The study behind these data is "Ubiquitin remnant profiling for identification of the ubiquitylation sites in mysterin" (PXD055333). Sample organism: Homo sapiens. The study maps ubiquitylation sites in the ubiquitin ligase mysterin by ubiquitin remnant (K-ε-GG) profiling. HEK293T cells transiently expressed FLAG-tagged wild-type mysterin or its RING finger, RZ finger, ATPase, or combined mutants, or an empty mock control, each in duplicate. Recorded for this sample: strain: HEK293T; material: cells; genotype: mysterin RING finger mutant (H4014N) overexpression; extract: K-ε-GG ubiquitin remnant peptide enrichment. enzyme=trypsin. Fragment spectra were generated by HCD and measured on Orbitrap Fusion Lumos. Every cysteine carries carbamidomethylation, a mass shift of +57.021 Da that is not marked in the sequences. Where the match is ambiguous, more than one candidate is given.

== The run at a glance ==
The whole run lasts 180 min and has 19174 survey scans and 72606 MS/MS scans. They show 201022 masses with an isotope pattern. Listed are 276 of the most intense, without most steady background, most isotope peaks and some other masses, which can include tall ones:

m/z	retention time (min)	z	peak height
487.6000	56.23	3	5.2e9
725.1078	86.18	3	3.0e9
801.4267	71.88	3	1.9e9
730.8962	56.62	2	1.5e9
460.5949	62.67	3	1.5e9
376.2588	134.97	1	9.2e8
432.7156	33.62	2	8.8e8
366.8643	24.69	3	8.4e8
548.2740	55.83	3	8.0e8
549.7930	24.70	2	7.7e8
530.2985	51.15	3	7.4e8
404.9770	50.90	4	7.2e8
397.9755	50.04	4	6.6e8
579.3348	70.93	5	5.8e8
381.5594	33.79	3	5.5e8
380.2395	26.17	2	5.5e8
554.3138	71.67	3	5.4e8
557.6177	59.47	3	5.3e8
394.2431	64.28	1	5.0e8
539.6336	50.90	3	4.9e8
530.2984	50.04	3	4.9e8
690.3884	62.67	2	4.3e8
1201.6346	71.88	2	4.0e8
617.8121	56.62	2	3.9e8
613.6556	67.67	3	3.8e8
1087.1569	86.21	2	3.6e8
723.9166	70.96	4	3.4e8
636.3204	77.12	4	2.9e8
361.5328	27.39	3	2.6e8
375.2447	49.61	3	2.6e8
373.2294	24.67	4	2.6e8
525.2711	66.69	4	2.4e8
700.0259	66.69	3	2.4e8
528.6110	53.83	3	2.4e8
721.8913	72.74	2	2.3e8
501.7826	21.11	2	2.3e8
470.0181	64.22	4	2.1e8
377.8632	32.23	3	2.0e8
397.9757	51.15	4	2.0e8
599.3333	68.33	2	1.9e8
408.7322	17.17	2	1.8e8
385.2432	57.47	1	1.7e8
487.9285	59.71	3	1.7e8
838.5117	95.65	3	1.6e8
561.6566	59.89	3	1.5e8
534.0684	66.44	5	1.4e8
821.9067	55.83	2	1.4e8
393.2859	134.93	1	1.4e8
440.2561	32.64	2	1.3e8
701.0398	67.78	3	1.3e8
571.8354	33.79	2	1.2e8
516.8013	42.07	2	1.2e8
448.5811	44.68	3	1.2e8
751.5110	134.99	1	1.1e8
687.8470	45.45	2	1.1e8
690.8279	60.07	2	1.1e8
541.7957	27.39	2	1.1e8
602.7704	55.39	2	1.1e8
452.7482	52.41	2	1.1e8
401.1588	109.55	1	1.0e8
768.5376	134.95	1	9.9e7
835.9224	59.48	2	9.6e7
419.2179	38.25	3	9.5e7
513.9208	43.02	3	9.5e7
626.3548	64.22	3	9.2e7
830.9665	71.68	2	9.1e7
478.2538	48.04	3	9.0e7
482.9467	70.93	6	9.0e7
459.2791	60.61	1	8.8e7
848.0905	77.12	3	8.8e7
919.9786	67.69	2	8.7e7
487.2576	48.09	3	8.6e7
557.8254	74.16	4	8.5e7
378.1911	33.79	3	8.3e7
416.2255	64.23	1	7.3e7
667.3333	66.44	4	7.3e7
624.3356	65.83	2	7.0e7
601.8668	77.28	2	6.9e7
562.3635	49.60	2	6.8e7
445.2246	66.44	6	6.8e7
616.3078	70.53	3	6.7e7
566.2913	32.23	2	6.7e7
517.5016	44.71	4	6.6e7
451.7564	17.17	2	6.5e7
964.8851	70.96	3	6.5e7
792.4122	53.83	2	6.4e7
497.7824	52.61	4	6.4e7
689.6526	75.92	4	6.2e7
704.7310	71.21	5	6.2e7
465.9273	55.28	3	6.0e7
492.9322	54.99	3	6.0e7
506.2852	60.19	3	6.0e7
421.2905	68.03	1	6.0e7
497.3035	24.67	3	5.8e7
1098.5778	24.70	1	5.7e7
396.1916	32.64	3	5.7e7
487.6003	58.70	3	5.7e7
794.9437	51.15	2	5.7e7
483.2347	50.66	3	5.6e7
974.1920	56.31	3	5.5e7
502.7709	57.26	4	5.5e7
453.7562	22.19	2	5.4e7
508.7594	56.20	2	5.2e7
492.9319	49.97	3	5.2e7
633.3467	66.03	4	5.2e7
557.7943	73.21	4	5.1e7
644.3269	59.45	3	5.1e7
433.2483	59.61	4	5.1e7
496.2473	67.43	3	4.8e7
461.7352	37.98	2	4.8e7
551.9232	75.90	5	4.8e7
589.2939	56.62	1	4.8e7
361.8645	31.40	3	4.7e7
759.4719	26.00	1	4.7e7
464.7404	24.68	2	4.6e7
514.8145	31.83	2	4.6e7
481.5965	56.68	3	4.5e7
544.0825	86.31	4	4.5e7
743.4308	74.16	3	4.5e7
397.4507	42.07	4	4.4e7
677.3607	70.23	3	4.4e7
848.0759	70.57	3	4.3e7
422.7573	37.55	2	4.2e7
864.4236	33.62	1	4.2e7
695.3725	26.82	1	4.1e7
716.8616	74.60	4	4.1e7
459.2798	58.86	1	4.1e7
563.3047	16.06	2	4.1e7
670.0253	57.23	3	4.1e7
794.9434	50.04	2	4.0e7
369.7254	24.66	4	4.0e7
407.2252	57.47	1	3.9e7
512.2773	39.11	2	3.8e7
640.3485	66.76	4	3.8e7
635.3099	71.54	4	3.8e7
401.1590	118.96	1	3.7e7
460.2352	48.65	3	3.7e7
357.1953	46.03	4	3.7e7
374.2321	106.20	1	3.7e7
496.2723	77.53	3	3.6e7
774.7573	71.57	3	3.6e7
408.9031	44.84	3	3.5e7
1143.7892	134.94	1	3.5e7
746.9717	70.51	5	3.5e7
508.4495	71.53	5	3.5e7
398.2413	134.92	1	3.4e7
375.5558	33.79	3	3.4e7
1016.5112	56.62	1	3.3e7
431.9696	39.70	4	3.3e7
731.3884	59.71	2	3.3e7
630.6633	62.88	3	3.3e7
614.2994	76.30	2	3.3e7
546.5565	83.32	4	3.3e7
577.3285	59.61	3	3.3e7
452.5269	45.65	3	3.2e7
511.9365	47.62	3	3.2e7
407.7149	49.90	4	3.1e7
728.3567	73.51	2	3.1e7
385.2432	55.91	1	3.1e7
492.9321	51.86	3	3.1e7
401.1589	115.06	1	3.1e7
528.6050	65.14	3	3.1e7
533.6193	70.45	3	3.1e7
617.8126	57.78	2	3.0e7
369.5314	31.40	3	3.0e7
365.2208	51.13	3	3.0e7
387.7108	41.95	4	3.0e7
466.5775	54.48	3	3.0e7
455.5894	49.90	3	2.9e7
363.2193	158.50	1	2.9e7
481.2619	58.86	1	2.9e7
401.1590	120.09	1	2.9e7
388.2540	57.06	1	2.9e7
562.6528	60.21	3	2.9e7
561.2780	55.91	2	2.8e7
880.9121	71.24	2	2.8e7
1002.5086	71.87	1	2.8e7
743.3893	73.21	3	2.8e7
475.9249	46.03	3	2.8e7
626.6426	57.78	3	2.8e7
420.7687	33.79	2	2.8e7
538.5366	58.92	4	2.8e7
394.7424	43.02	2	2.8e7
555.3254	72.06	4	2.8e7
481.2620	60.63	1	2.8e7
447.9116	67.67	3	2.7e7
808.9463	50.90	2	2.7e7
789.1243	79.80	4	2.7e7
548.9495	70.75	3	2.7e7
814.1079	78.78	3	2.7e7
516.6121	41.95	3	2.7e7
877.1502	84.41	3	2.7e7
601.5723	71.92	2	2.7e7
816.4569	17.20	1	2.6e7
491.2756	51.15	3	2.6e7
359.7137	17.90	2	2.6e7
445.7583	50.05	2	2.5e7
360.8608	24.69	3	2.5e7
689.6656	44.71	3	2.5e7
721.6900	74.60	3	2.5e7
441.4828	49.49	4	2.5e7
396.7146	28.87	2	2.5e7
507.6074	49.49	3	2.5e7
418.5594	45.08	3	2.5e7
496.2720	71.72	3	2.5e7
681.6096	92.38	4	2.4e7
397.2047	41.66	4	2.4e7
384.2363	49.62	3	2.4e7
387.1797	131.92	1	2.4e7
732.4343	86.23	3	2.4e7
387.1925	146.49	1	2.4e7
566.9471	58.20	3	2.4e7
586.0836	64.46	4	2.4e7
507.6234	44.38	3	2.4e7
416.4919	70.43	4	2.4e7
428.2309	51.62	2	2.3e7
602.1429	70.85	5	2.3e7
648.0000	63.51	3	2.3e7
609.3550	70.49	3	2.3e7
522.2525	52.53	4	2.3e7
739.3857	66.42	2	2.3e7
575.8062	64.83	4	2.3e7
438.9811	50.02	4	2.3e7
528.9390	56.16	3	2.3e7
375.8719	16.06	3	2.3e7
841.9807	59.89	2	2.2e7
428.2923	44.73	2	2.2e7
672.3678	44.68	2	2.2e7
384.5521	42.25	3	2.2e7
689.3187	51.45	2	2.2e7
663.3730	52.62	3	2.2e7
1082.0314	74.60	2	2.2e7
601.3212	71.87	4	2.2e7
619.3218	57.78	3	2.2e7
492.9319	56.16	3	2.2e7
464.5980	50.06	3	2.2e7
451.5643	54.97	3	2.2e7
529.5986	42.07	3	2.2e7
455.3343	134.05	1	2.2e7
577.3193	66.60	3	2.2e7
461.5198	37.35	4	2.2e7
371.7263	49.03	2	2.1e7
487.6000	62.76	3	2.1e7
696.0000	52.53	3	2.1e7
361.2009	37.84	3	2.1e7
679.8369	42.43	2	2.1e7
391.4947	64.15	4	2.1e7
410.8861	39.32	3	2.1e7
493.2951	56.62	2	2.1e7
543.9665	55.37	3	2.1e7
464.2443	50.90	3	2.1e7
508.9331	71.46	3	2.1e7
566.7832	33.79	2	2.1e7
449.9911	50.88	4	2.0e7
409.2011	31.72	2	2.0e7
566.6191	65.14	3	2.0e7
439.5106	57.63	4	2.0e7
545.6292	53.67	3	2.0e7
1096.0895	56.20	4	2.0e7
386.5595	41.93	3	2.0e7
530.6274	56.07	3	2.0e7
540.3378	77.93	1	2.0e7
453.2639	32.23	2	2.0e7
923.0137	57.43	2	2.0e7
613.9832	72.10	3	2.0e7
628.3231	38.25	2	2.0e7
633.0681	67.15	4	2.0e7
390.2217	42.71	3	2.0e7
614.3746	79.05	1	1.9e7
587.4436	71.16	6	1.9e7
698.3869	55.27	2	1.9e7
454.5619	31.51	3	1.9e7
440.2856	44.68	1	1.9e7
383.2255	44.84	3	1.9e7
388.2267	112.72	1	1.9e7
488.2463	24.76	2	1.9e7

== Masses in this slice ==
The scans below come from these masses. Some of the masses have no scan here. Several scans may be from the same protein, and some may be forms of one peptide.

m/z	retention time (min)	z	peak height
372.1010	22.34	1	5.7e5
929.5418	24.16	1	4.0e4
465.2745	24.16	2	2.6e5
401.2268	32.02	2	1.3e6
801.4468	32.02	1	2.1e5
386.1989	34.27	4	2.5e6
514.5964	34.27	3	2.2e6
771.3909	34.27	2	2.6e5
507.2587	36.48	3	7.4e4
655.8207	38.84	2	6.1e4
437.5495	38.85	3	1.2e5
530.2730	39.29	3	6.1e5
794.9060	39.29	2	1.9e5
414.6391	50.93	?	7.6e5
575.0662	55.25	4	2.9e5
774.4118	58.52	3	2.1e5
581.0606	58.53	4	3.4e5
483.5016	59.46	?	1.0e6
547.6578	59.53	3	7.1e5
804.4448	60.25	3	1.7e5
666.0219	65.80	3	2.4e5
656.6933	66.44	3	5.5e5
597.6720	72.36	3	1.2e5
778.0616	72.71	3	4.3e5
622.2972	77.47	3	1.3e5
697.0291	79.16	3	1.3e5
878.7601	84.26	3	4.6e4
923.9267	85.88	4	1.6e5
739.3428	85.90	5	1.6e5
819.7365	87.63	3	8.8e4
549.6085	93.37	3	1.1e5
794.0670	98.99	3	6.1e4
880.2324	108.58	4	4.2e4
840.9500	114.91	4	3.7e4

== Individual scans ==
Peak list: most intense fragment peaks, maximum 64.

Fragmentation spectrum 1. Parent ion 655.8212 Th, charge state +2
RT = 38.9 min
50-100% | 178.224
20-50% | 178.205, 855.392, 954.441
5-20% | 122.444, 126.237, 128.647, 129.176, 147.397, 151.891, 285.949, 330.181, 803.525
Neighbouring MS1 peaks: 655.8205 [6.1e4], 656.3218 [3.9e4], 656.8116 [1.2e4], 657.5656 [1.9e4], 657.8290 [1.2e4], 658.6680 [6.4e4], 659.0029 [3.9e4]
Fragment matches: y7 855.392 | y8 954.441
First choice: NK[GG]VETFSESR, probability 0.60; else anything else, probability 0.40

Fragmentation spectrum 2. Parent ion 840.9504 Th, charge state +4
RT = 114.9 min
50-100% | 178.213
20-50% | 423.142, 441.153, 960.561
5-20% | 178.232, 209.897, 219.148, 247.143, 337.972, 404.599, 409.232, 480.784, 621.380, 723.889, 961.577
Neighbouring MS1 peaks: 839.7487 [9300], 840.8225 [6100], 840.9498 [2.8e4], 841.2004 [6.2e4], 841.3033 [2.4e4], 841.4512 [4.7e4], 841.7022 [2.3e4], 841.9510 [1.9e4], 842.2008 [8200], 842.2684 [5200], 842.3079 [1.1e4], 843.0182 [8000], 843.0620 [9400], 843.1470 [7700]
Fragment matches: a2 219.148 | b2 247.143 | y3 409.232 | y8 2+ 480.784 | y5 621.380 | y8 960.561
First choice: VFAQPNLAEMIQK[GG]GEQLFLEPELVIPHR, probability 0.60; else anything else, probability 0.40

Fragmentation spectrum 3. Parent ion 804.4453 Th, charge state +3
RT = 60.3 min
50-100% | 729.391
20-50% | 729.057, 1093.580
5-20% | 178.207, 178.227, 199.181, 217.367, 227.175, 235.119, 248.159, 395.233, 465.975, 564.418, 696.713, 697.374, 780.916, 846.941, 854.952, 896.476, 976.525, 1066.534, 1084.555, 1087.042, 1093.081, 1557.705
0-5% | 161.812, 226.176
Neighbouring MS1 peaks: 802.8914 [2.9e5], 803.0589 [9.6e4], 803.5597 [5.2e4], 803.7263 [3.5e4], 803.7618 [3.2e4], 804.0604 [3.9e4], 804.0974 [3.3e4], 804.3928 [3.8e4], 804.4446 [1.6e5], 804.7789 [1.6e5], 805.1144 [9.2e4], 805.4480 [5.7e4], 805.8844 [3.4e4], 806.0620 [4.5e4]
Fragment matches: a2 199.181 | b2 227.175 | y2 248.159 | y3 395.233 | y18 3+ 729.057 | y18 3+ 13C 729.391 | y15 2+ 854.952 | y18-NH3 2+ 1084.555 | y18 2+ 1093.081 | y18 2+ 13C 1093.580
First choice: LLPHK[GG]VFEGNRPTNSIVFTK, probability 0.60; else anything else, probability 0.40

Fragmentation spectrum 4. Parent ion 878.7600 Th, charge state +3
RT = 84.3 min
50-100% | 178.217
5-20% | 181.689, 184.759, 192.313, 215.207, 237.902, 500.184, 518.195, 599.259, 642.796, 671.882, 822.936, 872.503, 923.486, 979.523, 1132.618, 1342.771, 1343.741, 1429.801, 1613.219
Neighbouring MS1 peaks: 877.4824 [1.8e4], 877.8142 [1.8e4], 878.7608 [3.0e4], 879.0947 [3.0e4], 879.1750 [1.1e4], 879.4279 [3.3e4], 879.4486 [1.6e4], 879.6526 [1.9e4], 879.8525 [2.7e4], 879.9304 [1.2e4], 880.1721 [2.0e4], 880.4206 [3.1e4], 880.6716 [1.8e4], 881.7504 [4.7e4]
Fragment matches: b5-H2O 500.184 | b5 518.195 | b6-H2O 599.259 | y10 2+ 671.882 | y8 1132.618 | y10 1342.771 | y11 1429.801
First choice: [Gln->pyro-Glu]-QSSMTVMEAQESPLFNNVK[GG]LQR, probability 0.60; else anything else, probability 0.40

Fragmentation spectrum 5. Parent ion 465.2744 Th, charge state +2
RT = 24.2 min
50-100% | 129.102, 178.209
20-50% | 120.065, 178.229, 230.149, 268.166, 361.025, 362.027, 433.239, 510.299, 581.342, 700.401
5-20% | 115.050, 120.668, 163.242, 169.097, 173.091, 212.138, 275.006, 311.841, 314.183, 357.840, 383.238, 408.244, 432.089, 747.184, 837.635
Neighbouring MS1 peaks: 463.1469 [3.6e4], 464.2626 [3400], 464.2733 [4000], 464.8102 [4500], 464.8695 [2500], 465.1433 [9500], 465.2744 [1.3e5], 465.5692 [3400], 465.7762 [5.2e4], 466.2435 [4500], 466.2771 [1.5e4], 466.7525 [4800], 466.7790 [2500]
Fragment matches: y1 120.065 | y2-H2O 173.091 | b2-H2O 212.138 | b2 230.149 | y3 433.239 | y6 700.401
First choice: KTPAVK[GG]AT, probability 0.90

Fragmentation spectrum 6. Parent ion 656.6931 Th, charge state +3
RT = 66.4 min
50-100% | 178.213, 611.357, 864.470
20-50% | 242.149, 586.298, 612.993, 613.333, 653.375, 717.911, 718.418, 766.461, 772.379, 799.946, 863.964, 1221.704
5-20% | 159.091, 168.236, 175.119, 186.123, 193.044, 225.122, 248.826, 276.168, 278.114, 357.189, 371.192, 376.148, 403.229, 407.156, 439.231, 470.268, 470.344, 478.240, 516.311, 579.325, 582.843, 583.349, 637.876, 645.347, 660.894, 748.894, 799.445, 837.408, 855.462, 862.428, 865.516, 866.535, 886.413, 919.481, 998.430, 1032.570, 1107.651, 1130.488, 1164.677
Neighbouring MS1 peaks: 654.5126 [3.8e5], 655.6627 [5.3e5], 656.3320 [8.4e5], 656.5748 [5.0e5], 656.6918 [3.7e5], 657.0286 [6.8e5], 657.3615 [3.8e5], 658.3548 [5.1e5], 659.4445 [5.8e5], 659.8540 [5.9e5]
Fragment matches: y1 175.119 | b2-NH3 225.122 | b2 242.149 | YN internal 278.114 | GGK[GG] internal 357.189 | b3 371.192 | y3 403.229 | EYN internal 407.156 | y4 516.311 | y9 2+ 582.843 | y9 2+ 13C 583.349 | y10 2+ 611.357 | y5 653.375 | y11 2+ 660.894 | y12 2+ 717.911 | y12 2+ 13C 718.418 | y6 766.461 | y13 2+ 799.445 | y13 2+ 13C 799.946 | y14-NH3 2+ 855.462 | y14 2+ 863.964 | y14 2+ 13C 864.470 | y7 865.516 | y15-NH3 2+ 919.481 | y8 1107.651 | y9 1164.677 | y10 1221.704
First choice: LQEYNVGGK[GG]VIHLVER, probability 0.99

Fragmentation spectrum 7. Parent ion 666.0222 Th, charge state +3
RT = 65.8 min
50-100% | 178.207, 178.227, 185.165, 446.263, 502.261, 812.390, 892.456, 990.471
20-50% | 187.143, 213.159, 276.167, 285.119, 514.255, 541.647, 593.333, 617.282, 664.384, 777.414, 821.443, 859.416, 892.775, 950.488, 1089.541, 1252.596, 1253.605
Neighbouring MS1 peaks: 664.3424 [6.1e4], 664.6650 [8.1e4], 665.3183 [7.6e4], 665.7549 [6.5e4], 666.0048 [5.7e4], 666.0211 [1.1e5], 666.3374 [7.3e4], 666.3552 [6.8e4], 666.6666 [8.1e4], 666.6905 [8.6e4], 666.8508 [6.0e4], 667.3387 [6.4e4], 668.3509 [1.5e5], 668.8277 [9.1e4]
Fragment matches: a2 185.165 | b2 213.159 | y5 593.333 | y6 664.384 | y12 2+ 777.414 | b7-NH3 812.390 | y14 2+ 892.456
First choice: VITEEEKNFK[GG]AFASLR, probability 0.50; else VITEEEK[GG]NFKAFASLR, probability 0.35

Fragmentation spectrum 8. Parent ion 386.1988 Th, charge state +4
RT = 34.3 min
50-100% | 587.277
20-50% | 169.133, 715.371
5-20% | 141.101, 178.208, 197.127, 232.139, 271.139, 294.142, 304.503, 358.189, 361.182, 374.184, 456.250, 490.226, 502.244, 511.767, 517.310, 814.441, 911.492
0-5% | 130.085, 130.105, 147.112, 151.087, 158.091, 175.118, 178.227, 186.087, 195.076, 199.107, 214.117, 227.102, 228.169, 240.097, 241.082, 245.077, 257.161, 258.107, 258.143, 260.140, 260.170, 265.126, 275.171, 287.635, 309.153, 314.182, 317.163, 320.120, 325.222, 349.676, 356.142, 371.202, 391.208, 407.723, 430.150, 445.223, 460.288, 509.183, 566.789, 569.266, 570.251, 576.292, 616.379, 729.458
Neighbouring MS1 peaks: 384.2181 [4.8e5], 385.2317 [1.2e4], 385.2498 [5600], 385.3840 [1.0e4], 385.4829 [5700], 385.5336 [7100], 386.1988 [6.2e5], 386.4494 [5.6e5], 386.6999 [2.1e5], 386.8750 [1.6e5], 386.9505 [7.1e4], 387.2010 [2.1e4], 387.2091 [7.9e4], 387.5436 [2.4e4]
Fragment matches: y1-NH3 158.091 | PV-CO internal 169.133 | y1 175.118 | PV internal 197.127 | EP-CO internal 199.107 | EP internal 227.102 | VK internal 228.169 | y2 232.139 | QE-H2O internal 240.097 | QE internal 258.107 | y5 2+ 294.142 | y8 3+ 304.503 | PVK internal 325.222 | y6-NH3 2+ 349.676 | PEE internal 356.142 | y6 2+ 358.189 | y3 361.182 | K[GG]Q internal 371.202 | b2 374.184 | y7 2+ 407.723 | y8 2+ 456.250 | y4 490.226 | b3 502.244 | y9-H2O 2+ 511.767 | y5-H2O 569.266 | y5-NH3 570.251 | y10-NH3 2+ 576.292 | y5 587.277 | y6 715.371 | y7 814.441 | y8 911.492
First choice: MK[GG]QEPVKPEEGR, probability 0.99

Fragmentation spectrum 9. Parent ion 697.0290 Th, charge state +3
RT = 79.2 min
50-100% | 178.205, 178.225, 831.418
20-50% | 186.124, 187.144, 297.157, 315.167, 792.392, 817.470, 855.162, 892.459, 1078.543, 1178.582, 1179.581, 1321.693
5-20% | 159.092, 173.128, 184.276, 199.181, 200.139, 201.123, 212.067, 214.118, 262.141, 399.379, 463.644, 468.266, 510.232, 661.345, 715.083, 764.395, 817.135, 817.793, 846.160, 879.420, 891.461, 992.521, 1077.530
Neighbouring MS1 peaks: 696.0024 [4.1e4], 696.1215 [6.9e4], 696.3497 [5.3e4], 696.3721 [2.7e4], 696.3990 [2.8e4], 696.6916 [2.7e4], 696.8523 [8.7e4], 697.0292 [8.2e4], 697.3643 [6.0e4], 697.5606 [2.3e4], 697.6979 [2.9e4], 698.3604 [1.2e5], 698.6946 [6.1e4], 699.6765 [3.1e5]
Fragment matches: imm. W 159.092 | a2 173.128 | b2 201.123 | y2 262.141 | b3-H2O 297.157 | b3 315.167 | y11 2+ 661.345 | y7 764.395 | y14 2+ 831.418 | y8 879.420 | y11 1321.693
First choice: LSNLPGWSLK[GG]DGNAFLDK, probability 0.90

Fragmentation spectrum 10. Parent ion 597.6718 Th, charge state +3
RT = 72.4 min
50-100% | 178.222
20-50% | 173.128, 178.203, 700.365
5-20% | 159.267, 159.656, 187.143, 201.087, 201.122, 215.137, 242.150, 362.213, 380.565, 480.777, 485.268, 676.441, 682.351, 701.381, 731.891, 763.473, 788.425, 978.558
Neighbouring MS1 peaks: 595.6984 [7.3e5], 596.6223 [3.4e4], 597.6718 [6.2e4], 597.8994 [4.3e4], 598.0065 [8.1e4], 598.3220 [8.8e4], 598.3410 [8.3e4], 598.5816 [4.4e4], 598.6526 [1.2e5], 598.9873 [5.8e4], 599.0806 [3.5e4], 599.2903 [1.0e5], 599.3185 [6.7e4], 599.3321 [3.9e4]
Fragment matches: GAI internal 242.150 | y9-H2O 2+ 480.777 | b3 485.268 | y6 676.441 | b6-H2O 682.351 | b6 700.365 | y7 763.473 | y9 978.558
First choice: LK[GG]ESGAINTSLFVLGK, probability 0.90

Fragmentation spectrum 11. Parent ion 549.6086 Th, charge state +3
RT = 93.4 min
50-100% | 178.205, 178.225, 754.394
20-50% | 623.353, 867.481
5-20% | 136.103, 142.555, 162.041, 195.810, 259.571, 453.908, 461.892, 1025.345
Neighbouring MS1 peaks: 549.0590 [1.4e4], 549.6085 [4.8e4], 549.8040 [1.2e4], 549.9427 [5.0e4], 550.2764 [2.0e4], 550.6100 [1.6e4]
Fragment matches: y4 623.353 | y5 754.394 | y6 867.481
First choice: MMEFLQLMSK[GG]FK, probability 0.80; else MMEFLQLMSKFK[GG], probability 0.10

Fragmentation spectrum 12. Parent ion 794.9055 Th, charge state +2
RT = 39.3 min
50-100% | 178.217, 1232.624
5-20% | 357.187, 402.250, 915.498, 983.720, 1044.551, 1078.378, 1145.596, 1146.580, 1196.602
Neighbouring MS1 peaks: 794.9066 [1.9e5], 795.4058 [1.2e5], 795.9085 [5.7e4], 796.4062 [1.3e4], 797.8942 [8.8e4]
Fragment matches: b2 357.187 | y3 402.250 | y8 915.498 | y9 1044.551 | y10 1145.596 | y11 1232.624
First choice: NK[GG]STESLQANVQR, probability 0.90

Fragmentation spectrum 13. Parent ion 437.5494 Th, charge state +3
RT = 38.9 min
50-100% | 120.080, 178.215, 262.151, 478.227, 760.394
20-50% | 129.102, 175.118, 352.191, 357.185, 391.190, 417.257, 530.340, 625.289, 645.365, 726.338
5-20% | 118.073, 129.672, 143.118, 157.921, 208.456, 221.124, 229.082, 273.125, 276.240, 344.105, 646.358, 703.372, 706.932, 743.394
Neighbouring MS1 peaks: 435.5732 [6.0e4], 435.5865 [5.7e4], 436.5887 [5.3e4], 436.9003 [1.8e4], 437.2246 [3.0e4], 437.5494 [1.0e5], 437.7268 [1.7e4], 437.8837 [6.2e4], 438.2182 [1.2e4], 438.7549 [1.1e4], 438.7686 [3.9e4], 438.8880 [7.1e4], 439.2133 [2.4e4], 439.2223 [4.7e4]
Fragment matches: imm. F 120.080 | y1 175.118 | y2 262.151 | b2 357.185 | y3 391.190 | y4 478.227 | y5 625.289 | y6 726.338
First choice: NK[GG]VETFSESR, probability 0.99

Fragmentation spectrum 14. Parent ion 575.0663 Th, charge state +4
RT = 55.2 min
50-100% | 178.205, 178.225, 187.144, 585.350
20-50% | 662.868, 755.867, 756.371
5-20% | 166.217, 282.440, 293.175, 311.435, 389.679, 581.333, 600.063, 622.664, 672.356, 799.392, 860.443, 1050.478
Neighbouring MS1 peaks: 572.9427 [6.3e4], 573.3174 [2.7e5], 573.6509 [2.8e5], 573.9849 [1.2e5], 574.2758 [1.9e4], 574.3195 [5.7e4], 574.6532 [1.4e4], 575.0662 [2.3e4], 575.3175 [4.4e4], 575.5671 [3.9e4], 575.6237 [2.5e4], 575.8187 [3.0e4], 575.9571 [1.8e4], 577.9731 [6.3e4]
Fragment matches: y4 2+ 293.175 | b11 2+ 581.333 | y4 585.350 | b12 2+ 662.868 | y6-NH3 756.371 | y7 860.443
First choice: KVKPQPPLSDAYLSGMPAK[GG]R, probability 0.60; else anything else, probability 0.40

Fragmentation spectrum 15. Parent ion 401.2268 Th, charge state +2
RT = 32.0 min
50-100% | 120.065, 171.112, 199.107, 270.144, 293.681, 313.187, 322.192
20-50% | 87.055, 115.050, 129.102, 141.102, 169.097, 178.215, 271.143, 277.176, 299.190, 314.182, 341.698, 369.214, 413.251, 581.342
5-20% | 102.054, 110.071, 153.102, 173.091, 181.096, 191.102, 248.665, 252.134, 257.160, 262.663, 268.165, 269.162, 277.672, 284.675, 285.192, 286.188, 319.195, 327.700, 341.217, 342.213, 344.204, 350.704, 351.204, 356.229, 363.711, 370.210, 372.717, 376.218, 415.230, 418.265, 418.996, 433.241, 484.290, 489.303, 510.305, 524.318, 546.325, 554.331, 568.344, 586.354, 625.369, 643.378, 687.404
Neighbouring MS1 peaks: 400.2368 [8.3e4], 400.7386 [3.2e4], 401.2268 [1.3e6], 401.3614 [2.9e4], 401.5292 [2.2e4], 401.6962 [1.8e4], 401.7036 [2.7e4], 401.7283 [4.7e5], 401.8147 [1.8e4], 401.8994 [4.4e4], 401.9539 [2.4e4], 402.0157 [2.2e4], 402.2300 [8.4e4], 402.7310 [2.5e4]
Fragment matches: y1-H2O 102.054 | y1 120.065 | a2 171.112 | y2-H2O 173.091 | b2-H2O 181.096 | y2 191.102 | b2 199.107 | b3-H2O 252.134 | PAV internal 268.165 | b3 270.144 | a4 341.217 | b6 2+ 341.698 | y6 2+ 350.704 | b4-H2O 351.204 | b4 369.214 | AVK[GG] internal 413.251 | y3-H2O 415.230 | y3 433.241 | AVK[GG]A internal 484.290 | PAVK[GG] internal 510.305 | PAVK[GG]A internal 581.342
First choice: TPAVK[GG]AT, probability 0.99

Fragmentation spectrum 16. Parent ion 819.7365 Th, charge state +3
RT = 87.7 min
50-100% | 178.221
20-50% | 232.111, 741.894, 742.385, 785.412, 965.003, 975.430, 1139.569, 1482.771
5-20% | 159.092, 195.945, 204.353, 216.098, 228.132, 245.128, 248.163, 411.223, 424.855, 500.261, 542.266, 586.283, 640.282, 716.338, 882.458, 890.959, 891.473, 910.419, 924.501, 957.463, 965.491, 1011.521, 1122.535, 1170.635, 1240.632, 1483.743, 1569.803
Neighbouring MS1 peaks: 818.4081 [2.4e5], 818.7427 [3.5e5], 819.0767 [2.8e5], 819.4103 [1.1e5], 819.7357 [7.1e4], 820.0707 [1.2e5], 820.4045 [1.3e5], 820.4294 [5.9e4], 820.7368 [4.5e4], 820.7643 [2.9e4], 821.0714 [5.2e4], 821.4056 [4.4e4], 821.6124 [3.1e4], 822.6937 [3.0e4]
Fragment matches: imm. W 159.092 | a2 232.111 | y2 248.163 | y3 411.223 | K[GG]WA internal 500.261 | y4 542.266 | y12 2+ 741.894 | y7 882.458 | b7 975.430 | y8 1011.521 | y9-NH3 1122.535 | y9 1139.569 | y12 1482.771
First choice: CVSEK[GG]WAPFVQENLLMYTK, probability 0.90

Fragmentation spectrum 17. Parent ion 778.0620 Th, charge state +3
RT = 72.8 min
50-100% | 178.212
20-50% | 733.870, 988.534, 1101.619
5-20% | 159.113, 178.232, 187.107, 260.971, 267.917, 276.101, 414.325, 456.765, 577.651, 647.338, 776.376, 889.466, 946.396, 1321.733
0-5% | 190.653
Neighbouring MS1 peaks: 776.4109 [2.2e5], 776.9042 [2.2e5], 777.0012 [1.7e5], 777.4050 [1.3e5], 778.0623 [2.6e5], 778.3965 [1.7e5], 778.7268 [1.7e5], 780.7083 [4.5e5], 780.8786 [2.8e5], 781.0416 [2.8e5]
Fragment matches: a2 159.113 | b2 187.107 | y4 647.338 | y5 776.376 | y6 889.466 | y7 988.534 | y8 1101.619
First choice: SVVCSDVEQQVIVIEEEK[GG]K, probability 0.90

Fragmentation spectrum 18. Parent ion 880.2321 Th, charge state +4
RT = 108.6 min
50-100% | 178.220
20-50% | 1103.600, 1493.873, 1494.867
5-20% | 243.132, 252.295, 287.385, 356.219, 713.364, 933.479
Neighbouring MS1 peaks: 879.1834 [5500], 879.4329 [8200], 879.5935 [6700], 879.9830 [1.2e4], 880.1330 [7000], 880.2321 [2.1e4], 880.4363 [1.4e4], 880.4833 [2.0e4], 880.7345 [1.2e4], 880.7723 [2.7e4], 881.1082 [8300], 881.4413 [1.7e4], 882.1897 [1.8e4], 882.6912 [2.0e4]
Fragment matches: b2 243.132 | b3 356.219 | b6 713.364 | y20 2+ 1103.600 | y15 1493.873 | y15 13C 1494.867
First choice: IEIMPELADSLVPMEIK[GG]PGISLATVSAVLHTK with an M+1 precursor, probability 0.60; else anything else, probability 0.40

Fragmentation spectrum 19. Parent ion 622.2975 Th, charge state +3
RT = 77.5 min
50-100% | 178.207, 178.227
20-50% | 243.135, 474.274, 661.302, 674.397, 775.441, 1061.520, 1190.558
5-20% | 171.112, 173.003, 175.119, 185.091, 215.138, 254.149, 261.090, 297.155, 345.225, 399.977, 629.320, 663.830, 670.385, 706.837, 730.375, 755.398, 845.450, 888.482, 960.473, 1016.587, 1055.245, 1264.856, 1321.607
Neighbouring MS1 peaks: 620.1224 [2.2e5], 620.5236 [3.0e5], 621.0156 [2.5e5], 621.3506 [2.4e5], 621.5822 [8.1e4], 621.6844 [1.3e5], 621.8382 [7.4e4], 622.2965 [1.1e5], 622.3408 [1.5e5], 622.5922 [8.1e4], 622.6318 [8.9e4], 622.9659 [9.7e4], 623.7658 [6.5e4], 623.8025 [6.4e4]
Fragment matches: b2 171.112 | y1 175.119 | y3 345.225 | y4 474.274 | y10 2+ 661.302 | y6 845.450 | y7 960.473 | y8 1061.520 | y9 1190.558 | y10 1321.607
First choice: GLLEMMETDEK[GG]EGLR, probability 0.99

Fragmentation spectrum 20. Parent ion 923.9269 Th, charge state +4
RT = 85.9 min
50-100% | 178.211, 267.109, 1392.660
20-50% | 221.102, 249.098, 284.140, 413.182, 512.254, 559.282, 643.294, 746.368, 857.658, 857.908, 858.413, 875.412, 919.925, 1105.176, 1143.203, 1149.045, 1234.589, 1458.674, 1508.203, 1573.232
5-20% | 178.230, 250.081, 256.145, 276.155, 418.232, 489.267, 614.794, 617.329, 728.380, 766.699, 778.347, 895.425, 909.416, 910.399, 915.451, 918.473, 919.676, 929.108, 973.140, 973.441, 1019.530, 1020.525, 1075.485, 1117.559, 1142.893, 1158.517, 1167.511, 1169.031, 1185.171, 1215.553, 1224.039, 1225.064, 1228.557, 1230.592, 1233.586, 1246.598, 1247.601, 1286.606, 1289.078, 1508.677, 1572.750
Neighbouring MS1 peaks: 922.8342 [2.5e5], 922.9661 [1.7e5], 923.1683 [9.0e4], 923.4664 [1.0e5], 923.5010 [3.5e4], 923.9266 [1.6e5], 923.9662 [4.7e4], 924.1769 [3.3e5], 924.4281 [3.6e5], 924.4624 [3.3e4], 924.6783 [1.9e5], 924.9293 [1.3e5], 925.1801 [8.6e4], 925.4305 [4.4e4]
Fragment matches: b2-H2O 249.098 | PW-CO internal 256.145 | b2 267.109 | y2 276.155 | PW internal 284.140 | PWE internal 413.182 | y4 418.232 | y5 489.267 | PWEV internal 512.254 | y9 2+ 559.282 | y10-H2O 2+ 614.794 | y6 617.329 | PWEVM internal 643.294 | y7 746.368 | b6 778.347 | y14 2+ 857.908 | y14 2+ 13C 858.413 | y8 875.412 | parent-NH3 4+ 919.676 | parent-NH3 4+ 13C 919.925 | y9 1117.559 | b18-H2O 2+ 1158.517 | b18 2+ 1167.511 | b19-NH3 2+ 1215.553 | b19 2+ 1224.039 | y10-H2O 1228.557 | y10 1246.598 | y10 13C 1247.601 | y20 2+ 1286.606 | y22 2+ 1392.660
First choice: EHPWEVMPDLYFYRDPEEIEK[GG]EEQAAAEK, probability 0.99

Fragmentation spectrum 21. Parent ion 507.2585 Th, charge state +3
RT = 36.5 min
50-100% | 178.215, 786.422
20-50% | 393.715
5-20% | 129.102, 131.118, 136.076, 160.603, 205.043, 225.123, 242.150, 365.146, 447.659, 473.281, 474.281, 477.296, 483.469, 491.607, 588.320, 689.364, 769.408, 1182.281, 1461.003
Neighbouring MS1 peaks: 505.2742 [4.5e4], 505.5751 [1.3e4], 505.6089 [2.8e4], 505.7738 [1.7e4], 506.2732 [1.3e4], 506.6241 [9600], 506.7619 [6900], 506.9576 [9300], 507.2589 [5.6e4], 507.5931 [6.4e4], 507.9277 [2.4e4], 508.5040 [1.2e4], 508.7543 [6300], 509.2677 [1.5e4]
Fragment matches: imm. Y 136.076 | b2-NH3 225.123 | b2 242.150 | NSY internal 365.146 | y6 2+ 393.715 | y3 474.281 | y4 588.320 | y5 689.364 | y6 786.422
First choice: LQNSYQPTNK[GG]GR, probability 0.90

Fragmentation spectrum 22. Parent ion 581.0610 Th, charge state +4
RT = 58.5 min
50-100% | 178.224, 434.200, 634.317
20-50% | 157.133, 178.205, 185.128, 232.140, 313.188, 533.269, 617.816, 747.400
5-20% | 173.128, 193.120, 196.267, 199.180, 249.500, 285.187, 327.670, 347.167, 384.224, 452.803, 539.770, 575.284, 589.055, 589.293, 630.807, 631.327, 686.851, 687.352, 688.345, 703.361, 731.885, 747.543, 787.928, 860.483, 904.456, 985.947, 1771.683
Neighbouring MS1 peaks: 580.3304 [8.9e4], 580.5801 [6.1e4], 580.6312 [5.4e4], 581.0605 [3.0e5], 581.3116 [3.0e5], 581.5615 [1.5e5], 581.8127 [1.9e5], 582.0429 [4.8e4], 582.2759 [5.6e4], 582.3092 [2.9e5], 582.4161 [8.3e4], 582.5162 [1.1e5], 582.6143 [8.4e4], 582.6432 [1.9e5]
Fragment matches: a2 157.133 | b2 185.128 | y2 232.140 | b3 313.188 | y3 347.167 | b4 384.224 | y4 434.200 | y5 533.269 | y6 634.317 | y7 747.400 | y8 860.483 | y15-NH3 2+ 904.456
First choice: ALQALQQEHK[GG]AEIITVSDGR, probability 0.99

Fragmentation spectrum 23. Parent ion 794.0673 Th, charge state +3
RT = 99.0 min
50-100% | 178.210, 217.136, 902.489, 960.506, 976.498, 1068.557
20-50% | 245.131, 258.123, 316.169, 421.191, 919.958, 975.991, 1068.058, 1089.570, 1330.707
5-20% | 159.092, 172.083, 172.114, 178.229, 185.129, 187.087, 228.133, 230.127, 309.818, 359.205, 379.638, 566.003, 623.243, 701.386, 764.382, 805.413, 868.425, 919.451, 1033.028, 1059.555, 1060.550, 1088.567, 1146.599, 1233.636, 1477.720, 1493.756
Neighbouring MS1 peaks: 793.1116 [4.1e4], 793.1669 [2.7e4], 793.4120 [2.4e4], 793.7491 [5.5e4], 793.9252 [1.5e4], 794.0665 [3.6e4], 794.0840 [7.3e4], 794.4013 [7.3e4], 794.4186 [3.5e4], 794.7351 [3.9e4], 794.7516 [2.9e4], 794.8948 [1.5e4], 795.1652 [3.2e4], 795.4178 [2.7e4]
Fragment matches: imm. W 159.092 | y3 2+ 230.127 | b2 258.123 | b3 421.191 | y6 764.382 | y8 960.506 | y9 1059.555 | y9 13C 1060.550 | y10 1146.599 | y11 1233.636
First choice: AWYLIAWENSSVPVAFSHFR, probability 0.90
Another precursor seems to contribute: MIAILTENYGGKWPFWLSPR (3+), giving b2 245.131 | b3 316.169 | y3 359.205 | y7 902.489 | y8 1088.567 | y11 1330.707

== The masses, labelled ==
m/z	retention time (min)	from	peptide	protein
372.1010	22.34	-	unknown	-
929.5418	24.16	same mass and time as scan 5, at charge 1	KTPAVK[GG]AT	ATP5MK
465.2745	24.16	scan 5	KTPAVK[GG]AT	ATP5MK
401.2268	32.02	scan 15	TPAVK[GG]AT	ATP5MK
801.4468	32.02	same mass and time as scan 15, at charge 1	TPAVK[GG]AT	ATP5MK
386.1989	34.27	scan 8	MK[GG]QEPVKPEEGR	RHOA
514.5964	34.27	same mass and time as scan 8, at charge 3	MK[GG]QEPVKPEEGR	RHOA
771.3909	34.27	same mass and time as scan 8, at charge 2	MK[GG]QEPVKPEEGR	RHOA
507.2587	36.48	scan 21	LQNSYQPTNK[GG]GR	DDX46
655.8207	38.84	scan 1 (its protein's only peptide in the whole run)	NK[GG]VETFSESR (uncertain)	CENPK, if the peptide is right (rests on one peptide)
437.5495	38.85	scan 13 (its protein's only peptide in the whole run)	NK[GG]VETFSESR	CENPK (rests on one peptide)
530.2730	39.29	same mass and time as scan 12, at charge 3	NK[GG]STESLQANVQR	RPL13
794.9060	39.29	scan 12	NK[GG]STESLQANVQR	RPL13
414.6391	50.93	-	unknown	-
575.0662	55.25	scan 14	KVKPQPPLSDAYLSGMPAK[GG]R (uncertain)	BAG6, if the peptide is right
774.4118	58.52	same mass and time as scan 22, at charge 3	ALQALQQEHK[GG]AEIITVSDGR	VPS25
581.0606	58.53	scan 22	ALQALQQEHK[GG]AEIITVSDGR	VPS25
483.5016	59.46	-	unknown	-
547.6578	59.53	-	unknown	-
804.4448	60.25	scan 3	LLPHK[GG]VFEGNRPTNSIVFTK (uncertain)	GPI, if the peptide is right
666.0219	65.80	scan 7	VITEEEKNFK[GG]AFASLR (site uncertain)	RPL13
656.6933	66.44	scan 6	LQEYNVGGK[GG]VIHLVER	BAG6
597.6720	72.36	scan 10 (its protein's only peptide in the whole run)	LK[GG]ESGAINTSLFVLGK	KIF22 (rests on one peptide)
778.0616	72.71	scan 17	SVVCSDVEQQVIVIEEEK[GG]K	DDX46
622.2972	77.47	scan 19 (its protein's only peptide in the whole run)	GLLEMMETDEK[GG]EGLR	PPFIBP1 (rests on one peptide)
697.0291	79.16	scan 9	LSNLPGWSLK[GG]DGNAFLDK	INTS9
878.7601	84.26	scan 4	[Gln->pyro-Glu]-QSSMTVMEAQESPLFNNVK[GG]LQR (uncertain)	VPS25, if the peptide is right
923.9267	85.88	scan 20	EHPWEVMPDLYFYRDPEEIEK[GG]EEQAAAEK	RPSA (or a close relative)
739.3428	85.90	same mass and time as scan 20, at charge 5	EHPWEVMPDLYFYRDPEEIEK[GG]EEQAAAEK	RPSA (or a close relative)
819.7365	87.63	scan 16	CVSEK[GG]WAPFVQENLLMYTK	SMPD4
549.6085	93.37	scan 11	MMEFLQLMSK[GG]FK (site uncertain)	UBAP1
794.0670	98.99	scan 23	AWYLIAWENSSVPVAFSHFR	NAA40
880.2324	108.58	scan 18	IEIMPELADSLVPMEIK[GG]PGISLATVSAVLHTK with an M+1 precursor (uncertain)	INTS9, if the peptide is right
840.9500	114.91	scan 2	VFAQPNLAEMIQK[GG]GEQLFLEPELVIPHR (uncertain)	SMPD4, if the peptide is right

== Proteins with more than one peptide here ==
- Scans 5 and 15: 2 peptides of ATP synthase F(0) complex subunit k, mitochondrial (ATP5MK, Q96IX5). These scans cover residues 51-58 of its 58 residues.
- Scans 7 and 12: 2 peptides of Large ribosomal subunit protein eL13 (RPL13, P26373). These scans cover residues 104-116 and 168-183 of its 211 residues.
- Scans 17 and 21: 2 peptides of Probable ATP-dependent RNA helicase DDX46 (DDX46, Q7L014). These scans cover residues 587-605 and 1016-1027 of its 1031 residues.